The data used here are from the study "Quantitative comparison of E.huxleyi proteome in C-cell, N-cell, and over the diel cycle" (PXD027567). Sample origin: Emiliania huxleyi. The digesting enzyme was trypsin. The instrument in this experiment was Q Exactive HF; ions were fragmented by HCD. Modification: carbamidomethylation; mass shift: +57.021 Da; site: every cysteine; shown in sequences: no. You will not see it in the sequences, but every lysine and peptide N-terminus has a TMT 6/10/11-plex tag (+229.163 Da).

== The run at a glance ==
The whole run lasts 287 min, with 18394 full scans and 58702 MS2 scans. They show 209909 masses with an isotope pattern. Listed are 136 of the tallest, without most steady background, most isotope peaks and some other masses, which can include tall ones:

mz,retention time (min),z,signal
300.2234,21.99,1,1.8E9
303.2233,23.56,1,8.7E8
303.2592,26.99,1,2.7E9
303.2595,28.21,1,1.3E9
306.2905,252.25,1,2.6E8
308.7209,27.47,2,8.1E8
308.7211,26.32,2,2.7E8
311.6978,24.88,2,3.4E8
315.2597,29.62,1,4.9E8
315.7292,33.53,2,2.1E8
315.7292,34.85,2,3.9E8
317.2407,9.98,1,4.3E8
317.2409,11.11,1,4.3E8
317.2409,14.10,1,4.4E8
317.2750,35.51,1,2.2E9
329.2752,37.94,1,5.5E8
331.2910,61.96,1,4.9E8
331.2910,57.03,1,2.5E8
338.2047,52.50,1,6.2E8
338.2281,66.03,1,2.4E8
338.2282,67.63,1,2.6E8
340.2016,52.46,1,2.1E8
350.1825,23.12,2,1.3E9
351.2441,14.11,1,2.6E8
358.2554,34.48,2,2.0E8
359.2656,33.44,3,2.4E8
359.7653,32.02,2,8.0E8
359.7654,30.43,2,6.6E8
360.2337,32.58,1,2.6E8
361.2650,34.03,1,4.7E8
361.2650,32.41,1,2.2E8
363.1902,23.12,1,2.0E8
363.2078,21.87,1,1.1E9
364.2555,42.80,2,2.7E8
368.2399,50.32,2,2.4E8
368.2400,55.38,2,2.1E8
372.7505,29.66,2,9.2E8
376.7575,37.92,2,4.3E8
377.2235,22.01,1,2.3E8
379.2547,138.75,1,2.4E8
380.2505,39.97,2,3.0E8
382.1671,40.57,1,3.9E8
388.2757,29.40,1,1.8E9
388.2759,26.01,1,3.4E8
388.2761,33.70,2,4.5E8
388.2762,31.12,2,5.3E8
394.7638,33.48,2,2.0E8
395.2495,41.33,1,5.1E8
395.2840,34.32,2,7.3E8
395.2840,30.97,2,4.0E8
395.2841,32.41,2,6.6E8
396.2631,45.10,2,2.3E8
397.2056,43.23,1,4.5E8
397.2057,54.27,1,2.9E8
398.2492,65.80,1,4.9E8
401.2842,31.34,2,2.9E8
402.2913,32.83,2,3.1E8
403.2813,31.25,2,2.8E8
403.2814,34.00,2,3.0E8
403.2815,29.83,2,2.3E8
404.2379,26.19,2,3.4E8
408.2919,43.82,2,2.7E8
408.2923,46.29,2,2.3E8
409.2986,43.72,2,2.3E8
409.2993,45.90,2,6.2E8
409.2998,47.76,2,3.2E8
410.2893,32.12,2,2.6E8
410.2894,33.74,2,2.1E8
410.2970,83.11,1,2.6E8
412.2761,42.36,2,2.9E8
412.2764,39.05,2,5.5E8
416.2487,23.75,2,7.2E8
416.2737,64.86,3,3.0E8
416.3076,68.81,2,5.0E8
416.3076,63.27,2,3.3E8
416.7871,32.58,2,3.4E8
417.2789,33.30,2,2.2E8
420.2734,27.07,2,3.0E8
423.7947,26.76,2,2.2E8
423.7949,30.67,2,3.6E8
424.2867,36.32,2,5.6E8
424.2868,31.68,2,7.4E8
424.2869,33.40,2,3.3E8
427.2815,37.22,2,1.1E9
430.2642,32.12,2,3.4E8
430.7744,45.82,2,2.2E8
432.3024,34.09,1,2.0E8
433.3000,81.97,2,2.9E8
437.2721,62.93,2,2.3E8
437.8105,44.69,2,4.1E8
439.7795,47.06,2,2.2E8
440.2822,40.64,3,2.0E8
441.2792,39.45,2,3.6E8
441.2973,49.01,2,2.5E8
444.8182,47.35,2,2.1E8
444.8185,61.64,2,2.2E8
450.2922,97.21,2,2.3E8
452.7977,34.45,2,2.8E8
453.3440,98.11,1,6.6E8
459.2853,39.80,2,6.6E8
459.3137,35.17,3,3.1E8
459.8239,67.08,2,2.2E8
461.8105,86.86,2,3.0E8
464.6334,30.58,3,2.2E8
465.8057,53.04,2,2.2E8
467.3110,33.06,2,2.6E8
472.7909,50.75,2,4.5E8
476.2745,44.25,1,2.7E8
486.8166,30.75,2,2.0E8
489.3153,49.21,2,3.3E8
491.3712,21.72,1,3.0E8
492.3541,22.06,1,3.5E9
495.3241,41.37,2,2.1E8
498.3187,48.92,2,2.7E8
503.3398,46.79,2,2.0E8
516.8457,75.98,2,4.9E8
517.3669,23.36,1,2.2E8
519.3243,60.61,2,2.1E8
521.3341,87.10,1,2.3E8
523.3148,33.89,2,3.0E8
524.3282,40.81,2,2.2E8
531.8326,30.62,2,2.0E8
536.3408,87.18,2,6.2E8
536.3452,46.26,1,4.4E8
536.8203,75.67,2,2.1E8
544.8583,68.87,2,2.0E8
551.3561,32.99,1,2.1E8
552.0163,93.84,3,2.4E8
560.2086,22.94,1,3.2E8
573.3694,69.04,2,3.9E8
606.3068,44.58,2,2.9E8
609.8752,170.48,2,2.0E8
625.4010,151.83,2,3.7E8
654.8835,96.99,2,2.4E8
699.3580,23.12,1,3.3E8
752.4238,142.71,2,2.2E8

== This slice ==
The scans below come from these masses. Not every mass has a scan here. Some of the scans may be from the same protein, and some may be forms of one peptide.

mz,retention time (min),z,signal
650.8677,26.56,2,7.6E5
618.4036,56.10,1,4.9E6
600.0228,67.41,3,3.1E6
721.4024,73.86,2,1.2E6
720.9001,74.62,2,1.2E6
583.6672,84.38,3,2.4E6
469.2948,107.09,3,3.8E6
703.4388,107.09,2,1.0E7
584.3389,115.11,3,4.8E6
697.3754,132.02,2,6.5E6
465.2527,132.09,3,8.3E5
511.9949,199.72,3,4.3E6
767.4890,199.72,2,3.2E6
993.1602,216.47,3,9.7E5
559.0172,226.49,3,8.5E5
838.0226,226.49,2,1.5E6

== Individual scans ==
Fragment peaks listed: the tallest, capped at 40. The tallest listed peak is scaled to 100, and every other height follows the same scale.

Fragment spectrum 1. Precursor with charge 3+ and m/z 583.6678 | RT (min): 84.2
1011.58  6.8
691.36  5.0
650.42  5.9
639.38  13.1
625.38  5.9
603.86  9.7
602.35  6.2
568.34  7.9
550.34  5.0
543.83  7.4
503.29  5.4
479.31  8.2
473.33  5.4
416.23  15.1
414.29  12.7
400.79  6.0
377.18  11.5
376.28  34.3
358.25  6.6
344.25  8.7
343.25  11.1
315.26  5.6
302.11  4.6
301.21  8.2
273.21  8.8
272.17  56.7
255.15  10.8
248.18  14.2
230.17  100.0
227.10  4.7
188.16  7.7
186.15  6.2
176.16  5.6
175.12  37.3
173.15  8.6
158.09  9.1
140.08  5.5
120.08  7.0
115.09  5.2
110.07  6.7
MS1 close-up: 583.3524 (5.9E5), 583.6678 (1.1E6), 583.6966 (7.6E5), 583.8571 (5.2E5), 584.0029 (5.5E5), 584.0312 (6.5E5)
Call: LAPRPELEAAAEPR, secure, 99%
From: Uncharacterized protein (EMIHUDRAFT_435601, R1EGU7)
Marked peaks: y1-NH3 158.09; y1 175.12; tag ion 230.17; y2-NH3 255.15; y2 272.17; a1 315.26; b1 343.25; b2 414.29; b8²⁺ 568.34; b9²⁺ 603.86; b10²⁺ 639.38; b4-NH3 650.42

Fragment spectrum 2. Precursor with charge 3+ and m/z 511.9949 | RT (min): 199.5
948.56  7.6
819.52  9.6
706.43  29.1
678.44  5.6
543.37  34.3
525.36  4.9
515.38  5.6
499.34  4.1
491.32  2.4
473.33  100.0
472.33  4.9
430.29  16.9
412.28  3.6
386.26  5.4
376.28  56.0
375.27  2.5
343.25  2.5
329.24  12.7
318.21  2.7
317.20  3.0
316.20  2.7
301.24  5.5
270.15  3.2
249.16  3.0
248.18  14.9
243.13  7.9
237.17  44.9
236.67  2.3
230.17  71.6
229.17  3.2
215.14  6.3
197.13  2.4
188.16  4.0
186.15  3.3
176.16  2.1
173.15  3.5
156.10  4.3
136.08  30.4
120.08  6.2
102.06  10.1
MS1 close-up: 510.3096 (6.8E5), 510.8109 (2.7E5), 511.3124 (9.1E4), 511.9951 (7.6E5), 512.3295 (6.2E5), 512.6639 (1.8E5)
Call: VTLYLELPK, secure, 99%
From: Ribosomal protein L19 (rpl19, Q4G3E5)
Marked peaks: Imm-E 102.06; Imm-Y 136.08; internal TL-H2O 197.13; internal TL 215.14; tag ion 230.17; y2²⁺ 237.17; internal LE 243.13; a1 301.24; b1 329.24; y1 376.28; b2-H2O 412.28; b2 430.29; y2 473.33; a3 515.38; b3-H2O 525.36; b3 543.37; a4 678.44; b4 706.43; b5 819.52; b6 948.56

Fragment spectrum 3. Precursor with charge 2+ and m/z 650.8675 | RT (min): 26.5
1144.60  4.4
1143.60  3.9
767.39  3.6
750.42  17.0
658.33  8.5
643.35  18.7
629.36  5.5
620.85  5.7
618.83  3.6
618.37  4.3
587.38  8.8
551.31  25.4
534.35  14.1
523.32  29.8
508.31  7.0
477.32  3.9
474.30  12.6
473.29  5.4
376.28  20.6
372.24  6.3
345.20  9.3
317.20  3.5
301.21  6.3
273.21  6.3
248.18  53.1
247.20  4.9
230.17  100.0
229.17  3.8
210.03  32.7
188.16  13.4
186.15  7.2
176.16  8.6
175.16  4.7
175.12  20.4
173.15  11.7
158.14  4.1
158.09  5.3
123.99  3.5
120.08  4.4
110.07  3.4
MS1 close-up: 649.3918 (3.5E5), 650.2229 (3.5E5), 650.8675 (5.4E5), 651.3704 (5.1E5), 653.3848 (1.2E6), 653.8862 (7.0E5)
Call: unassigned

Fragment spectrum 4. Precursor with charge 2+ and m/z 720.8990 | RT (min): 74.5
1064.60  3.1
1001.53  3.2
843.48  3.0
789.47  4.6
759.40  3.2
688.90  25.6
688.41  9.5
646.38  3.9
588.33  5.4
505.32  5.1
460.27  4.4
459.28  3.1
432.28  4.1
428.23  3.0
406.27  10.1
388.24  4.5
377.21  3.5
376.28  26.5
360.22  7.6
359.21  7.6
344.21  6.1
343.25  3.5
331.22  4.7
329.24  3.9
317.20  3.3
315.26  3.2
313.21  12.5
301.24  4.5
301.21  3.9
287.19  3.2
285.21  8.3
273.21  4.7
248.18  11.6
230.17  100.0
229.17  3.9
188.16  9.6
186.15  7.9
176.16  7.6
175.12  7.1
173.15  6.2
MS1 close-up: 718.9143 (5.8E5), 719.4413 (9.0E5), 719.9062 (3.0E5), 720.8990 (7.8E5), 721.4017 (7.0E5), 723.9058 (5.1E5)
Call: M(ox)FQGGGIEK, favoured, 65%
From: Ribosomal protein L19 (rpl19, Q4G3E5), if the peptide is right
Marked peaks: tag ion 230.17; y1 376.28; b1 377.21; b2-CH4SO 460.27; y2 505.32; b3-CH4SO 588.33; p-CH4SO²⁺ 688.90; b6-CH4SO 759.40; y6 789.47; b8-CH4SO 1001.53; y8 1064.60

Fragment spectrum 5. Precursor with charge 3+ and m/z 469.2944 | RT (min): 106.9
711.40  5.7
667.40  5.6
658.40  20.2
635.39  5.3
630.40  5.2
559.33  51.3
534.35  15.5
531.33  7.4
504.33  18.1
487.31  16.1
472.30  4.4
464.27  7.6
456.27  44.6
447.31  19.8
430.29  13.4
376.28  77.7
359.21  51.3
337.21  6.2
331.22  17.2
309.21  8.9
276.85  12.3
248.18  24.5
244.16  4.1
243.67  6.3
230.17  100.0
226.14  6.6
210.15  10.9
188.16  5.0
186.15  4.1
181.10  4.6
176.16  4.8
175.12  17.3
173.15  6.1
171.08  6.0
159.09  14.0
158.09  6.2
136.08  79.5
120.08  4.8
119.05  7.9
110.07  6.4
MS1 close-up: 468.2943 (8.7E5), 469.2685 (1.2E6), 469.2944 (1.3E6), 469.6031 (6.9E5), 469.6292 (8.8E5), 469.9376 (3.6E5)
Call: TVEVLTSAK, secure, 99%
From: Ribosomal protein L19 (rpl19, Q4G3E5)
Marked peaks: tag ion 230.17; b1 331.22; y1 376.28; b2 430.29; y2 447.31; a3 531.33; y3 534.35; b3 559.33; a4 630.40; y4 635.39; b4 658.40

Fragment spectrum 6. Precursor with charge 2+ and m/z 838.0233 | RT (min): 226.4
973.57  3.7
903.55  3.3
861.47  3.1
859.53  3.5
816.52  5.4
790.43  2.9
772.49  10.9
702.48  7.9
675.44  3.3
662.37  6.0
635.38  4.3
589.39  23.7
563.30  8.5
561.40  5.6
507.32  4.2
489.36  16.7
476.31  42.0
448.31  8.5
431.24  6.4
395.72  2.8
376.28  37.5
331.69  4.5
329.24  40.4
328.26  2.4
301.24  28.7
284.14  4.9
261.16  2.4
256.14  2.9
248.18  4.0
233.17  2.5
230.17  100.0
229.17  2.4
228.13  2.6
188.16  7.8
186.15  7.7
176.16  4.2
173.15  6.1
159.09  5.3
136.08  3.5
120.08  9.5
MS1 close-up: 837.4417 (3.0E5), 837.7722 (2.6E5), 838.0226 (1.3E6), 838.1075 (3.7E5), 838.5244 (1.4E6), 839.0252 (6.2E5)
Call: VFLLNSPWLK, secure, 99%
From: Ribosomal protein L19 (rpl19, Q4G3E5)
Marked peaks: Imm-F 120.08; Imm-W 159.09; internal LN 228.13; tag ion 230.17; internal FL-CO 233.17; internal PW-CO 256.14; internal FL 261.16; internal PW 284.14; a1 301.24; b1 329.24; y1 376.28; a2 448.31; b2 476.31; y2 489.36; a3 561.40; b3 589.39; y3 675.44; b4 702.48; y4 772.49; b5 816.52; y5 859.53; b6 903.55; y6 973.57

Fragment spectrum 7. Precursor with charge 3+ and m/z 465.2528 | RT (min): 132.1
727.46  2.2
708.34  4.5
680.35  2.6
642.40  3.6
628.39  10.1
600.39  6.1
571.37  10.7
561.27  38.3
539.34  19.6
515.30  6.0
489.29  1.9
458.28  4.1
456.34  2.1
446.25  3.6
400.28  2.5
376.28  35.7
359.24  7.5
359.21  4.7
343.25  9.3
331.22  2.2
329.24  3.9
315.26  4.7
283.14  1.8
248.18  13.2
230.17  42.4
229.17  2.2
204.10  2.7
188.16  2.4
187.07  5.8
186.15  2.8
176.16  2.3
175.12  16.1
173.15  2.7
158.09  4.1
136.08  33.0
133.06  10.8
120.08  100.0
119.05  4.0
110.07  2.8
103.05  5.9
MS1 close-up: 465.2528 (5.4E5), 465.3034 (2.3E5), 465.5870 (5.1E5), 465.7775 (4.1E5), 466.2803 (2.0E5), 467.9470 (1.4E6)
Call: ESDFFYK, secure, 99%
From: Ribosomal protein L19 (rpl19, Q4G3E5)
Marked peaks: Imm-F 120.08; Imm-Y 136.08; tag ion 230.17; a1 331.22; b1 359.21; y1 376.28; b2 446.25; y2 539.34; b3 561.27; a4 680.35; b4 708.34

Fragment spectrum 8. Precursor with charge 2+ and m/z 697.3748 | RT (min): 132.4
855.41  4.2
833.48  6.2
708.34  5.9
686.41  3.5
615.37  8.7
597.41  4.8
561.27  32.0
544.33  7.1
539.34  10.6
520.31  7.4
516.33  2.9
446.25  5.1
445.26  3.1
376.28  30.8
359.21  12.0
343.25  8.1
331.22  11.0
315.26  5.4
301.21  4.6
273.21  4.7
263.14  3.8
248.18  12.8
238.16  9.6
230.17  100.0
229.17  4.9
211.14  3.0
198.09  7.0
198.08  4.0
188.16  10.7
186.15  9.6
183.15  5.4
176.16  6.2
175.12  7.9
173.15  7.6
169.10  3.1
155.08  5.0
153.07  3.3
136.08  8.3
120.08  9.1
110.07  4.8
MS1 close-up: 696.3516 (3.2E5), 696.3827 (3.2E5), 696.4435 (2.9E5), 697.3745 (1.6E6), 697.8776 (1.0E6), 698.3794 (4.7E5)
Same neutral mass as scan 7, in a different charge state and at about the same time. The peaks in common include that scan's b1, b2, b3, b4, y1 and y2.
Call: ESDFFYK, secure, 99%
From: Ribosomal protein L19 (rpl19, Q4G3E5)
Marked peaks: Imm-F 120.08; Imm-Y 136.08; tag ion 230.17; a1 331.22; b1 359.21; y1 376.28; b2 446.25; y2 539.34; b3 561.27; y3 686.41; b4 708.34; y4 833.48; b5 855.41

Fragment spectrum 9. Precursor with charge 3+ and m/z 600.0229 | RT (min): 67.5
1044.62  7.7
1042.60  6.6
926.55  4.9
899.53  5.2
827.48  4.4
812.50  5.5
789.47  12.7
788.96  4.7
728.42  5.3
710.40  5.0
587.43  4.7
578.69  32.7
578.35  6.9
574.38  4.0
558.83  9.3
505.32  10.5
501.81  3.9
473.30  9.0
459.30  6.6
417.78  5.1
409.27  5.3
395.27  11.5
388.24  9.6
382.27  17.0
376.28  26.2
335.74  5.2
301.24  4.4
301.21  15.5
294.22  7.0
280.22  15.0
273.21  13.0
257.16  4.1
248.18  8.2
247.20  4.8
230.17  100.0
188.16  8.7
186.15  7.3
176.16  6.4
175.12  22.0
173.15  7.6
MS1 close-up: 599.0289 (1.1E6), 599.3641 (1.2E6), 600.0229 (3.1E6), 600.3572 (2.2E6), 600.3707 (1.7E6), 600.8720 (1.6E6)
Call: KM(ox)FQGGGIEK, favoured, 70%
From: Ribosomal protein L19 (rpl19, Q4G3E5), if the peptide is right
Marked peaks: tag ion 230.17; b1²⁺ 294.22; y1 376.28; y2 505.32; p-CH4SO³⁺ 578.69; b1 587.43; y6 789.47
Further peaks fit a co-eluting peptide: ASPGVSVVVR, charge 2, m/z 600.37; its peaks: y1 175.12; b2 388.24; b6 728.42; y8 812.50; b7 827.48; y9 899.53; b8 926.55

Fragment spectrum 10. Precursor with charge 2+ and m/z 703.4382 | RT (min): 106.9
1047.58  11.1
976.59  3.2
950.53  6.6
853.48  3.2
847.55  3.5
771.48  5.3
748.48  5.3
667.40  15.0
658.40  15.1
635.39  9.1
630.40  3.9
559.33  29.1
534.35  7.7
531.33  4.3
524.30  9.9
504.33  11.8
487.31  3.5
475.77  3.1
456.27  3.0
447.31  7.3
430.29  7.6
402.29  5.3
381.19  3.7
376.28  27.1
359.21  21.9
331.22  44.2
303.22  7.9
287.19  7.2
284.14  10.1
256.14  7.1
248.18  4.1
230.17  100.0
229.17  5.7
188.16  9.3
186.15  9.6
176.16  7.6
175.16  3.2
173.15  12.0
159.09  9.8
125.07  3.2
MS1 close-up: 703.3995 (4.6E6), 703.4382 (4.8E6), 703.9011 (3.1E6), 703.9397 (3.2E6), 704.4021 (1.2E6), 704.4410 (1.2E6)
Same neutral mass as scan 5, in a different charge state and at about the same time. The peaks in common include scan 5's b1, b2, b3, b4, y1, y2, y3 and y4.
Call: TVEVLTSAK, secure, 99%
From: Ribosomal protein L19 (rpl19, Q4G3E5)
Marked peaks: tag ion 230.17; a1 303.22; b1 331.22; y1 376.28; a2 402.29; b2 430.29; y2 447.31; a3 531.33; y3 534.35; b3 559.33; a4 630.40; y4 635.39; b4 658.40; y5 748.48; b5 771.48; y6 847.55; y7 976.59

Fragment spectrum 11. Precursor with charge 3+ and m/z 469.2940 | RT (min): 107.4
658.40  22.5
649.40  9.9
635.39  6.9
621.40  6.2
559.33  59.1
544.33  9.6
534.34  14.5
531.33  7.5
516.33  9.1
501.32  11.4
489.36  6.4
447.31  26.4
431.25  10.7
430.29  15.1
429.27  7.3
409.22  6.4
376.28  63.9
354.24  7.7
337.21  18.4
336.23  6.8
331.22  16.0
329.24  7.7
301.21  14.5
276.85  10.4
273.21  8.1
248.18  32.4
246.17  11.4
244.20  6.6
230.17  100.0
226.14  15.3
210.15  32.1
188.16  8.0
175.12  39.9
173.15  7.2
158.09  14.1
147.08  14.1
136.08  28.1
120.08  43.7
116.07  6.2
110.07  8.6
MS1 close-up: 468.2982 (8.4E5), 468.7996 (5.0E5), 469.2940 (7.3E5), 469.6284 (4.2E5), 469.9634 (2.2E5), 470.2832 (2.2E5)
Same precursor as scan 5. Recurring here: scan 5's b1, b2, b3, b4, y1, y2, y3 and y4.
Call: TVEVLTSAK, secure, 99%
From: Ribosomal protein L19 (rpl19, Q4G3E5)
Marked peaks: tag ion 230.17; b1 331.22; y1 376.28; b2 430.29; y2 447.31; y3-H2O 516.33; a3 531.33; y3 534.34; b3 559.33; y4 635.39; b4 658.40

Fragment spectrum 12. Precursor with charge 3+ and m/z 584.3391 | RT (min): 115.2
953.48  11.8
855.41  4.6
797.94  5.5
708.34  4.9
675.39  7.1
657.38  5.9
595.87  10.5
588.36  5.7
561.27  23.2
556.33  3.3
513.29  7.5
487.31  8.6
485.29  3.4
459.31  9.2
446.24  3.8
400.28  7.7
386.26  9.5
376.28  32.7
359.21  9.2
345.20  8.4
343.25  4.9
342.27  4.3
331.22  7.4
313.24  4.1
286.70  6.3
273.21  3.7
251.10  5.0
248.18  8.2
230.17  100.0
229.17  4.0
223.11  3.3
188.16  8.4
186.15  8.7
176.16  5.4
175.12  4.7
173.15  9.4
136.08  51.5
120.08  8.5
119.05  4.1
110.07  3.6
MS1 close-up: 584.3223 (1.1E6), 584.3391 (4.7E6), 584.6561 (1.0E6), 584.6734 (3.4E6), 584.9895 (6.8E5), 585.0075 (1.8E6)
Against scan 7, this peptide measures about 357.26 Da heavier. The peaks in common include scan 7's b1, b2, b3, b4 and y1.
Call: ESDFFYKK, secure, 99%
From: Ribosomal protein L19 (rpl19, Q4G3E5)
Marked peaks: Imm-F 120.08; Imm-Y 136.08; tag ion 230.17; a1 331.22; b1 359.21; y1 376.28; b2 446.24; b3 561.27; y5²⁺ 595.87; b4 708.34; b5 855.41

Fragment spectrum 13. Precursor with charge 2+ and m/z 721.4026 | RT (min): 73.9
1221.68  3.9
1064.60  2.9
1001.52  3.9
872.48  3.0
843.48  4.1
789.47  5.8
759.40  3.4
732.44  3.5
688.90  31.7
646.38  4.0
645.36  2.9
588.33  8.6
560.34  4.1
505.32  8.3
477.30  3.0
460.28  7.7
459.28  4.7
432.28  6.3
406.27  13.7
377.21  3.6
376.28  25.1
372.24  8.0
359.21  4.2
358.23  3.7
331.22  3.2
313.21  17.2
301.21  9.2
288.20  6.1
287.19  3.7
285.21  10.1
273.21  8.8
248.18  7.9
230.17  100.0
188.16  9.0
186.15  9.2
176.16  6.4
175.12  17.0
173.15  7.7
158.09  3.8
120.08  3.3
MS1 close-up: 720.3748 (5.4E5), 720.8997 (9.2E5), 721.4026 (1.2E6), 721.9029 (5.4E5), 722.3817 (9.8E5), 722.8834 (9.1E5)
Call: M(ox)FQGGGIEK isolated at M+1, probable, 85%
From: Ribosomal protein L19 (rpl19, Q4G3E5)
Marked peaks: Imm-F 120.08; tag ion 230.17; y1 376.28; b1 377.21; b2-CH4SO 460.28; y2 505.32; b3-CH4SO 588.33; b4-CH4SO 645.36; p-CH4SO²⁺ 688.90; y5 732.44; b6-CH4SO 759.40; y6 789.47; b7-CH4SO 872.48; b8-CH4SO 1001.52; y8 1064.60

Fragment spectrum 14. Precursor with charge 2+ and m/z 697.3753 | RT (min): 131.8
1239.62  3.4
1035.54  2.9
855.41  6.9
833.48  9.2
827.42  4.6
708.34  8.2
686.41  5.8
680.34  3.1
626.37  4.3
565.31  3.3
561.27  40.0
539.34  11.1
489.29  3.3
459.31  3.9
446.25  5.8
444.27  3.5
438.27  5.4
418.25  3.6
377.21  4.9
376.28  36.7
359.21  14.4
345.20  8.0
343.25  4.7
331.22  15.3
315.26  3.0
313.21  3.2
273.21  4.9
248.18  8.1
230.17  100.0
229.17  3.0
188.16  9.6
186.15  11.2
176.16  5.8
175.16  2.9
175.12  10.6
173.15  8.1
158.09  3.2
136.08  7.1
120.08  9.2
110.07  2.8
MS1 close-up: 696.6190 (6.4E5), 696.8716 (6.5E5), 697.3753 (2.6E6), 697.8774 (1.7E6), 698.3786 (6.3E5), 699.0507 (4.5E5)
Same neutral mass as scan 7, in a different charge state and at about the same time. Shared peaks include that scan's b1, b2, b3, b4, y1 and y2.
Call: ESDFFYK, secure, 99%
From: Ribosomal protein L19 (rpl19, Q4G3E5)
Marked peaks: Imm-F 120.08; Imm-Y 136.08; tag ion 230.17; a1 331.22; b1 359.21; y1 376.28; a2 418.25; b2 446.25; y2 539.34; b3 561.27; a4 680.34; y3 686.41; b4 708.34; a5 827.42; y4 833.48; b5 855.41; y6 1035.54

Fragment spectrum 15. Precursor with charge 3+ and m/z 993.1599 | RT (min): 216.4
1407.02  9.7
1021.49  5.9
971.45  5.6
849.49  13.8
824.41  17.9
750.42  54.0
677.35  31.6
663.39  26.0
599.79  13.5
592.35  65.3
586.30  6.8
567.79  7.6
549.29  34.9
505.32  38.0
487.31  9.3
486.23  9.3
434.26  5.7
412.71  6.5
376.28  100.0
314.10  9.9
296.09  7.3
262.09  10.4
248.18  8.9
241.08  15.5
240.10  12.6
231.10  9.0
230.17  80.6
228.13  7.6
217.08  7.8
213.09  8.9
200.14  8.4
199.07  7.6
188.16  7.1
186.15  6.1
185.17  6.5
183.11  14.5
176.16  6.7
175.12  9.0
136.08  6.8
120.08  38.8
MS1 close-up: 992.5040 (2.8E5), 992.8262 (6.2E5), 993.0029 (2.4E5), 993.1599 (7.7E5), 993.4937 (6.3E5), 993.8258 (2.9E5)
Call: no confident match

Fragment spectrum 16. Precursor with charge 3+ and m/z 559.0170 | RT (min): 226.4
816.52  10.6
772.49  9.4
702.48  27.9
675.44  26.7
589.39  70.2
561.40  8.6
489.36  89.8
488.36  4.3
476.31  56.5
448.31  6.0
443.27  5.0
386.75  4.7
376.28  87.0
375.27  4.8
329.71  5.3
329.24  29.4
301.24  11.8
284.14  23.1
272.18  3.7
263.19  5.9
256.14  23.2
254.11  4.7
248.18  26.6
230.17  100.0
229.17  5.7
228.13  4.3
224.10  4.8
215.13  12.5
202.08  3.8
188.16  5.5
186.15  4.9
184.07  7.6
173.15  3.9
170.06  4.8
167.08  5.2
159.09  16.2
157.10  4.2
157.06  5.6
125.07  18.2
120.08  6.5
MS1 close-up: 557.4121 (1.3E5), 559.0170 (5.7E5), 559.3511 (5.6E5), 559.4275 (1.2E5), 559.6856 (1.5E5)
Same neutral mass as scan 6, in a different charge state and at about the same time. Recurring here: that scan's b2, b3, b4, b5, y1, y2, y3 and y4.
Call: VFLLNSPWLK, secure, 99%
From: Ribosomal protein L19 (rpl19, Q4G3E5)
Marked peaks: Imm-F 120.08; Imm-W 159.09; internal NS-H2O 184.07; internal NS 202.08; internal LN 228.13; tag ion 230.17; internal PW-CO 256.14; internal PW 284.14; a1 301.24; b1 329.24; y3-NH3²⁺ 329.71; y1 376.28; y4²⁺ 386.75; a2 448.31; b2 476.31; y2 489.36; a3 561.40; b3 589.39; y3 675.44; b4 702.48; y4 772.49; b5 816.52

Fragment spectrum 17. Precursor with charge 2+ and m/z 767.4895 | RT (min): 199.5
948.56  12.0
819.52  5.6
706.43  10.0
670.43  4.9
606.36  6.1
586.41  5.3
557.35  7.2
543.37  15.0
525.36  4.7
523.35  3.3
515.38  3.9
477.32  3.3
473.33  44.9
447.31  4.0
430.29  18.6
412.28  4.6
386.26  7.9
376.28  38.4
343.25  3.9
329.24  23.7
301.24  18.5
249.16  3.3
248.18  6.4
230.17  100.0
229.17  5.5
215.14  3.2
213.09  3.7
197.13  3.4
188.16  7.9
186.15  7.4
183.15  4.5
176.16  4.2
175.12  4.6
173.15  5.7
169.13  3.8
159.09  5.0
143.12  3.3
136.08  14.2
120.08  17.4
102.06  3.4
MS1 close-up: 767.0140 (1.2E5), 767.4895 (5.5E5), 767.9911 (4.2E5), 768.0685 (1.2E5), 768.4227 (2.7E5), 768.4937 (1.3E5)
The same neutral mass as scan 2, in a different charge state and at about the same time. Recurring here: scan 2's b1, b2, b3, b4, b5, b6, y1 and y2.
Call: VTLYLELPK, secure, 99%
From: Ribosomal protein L19 (rpl19, Q4G3E5)
Marked peaks: Imm-E 102.06; Imm-Y 136.08; internal TL-H2O 197.13; internal TL 215.14; tag ion 230.17; a1 301.24; b1 329.24; y1 376.28; b2-H2O 412.28; b2 430.29; y2 473.33; a3 515.38; b3-H2O 525.36; b3 543.37; y3 586.41; b4 706.43; b5 819.52; b6 948.56

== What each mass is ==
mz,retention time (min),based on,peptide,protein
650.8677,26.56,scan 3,unknown,-
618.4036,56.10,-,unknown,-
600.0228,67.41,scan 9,KM(ox)FQGGGIEK (uncertain),"rpl19, if the peptide is right"
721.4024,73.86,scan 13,M(ox)FQGGGIEK isolated at M+1,rpl19
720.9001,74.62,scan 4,M(ox)FQGGGIEK (uncertain),"rpl19, if the peptide is right"
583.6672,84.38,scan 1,LAPRPELEAAAEPR,Uncharacterized protein (R1EGU7)
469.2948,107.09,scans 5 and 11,TVEVLTSAK,rpl19
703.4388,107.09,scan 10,TVEVLTSAK,rpl19
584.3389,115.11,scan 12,ESDFFYKK,rpl19
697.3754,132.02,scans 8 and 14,ESDFFYK,rpl19
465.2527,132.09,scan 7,ESDFFYK,rpl19
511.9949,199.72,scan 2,VTLYLELPK,rpl19
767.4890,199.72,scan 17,VTLYLELPK,rpl19
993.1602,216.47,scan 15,unknown,-
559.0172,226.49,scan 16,VFLLNSPWLK,rpl19
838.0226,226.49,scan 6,VFLLNSPWLK,rpl19

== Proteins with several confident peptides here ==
- Scans 2, 5, 6, 7, 8, 10, 11, 12, 13, 14, 16 and 17: 6 peptides of Ribosomal protein L19 (rpl19, Q4G3E5). These scans cover residues 10-17, 31-39 and 76-103 of its 127 residues. Scans 4 and 9 may belong here too.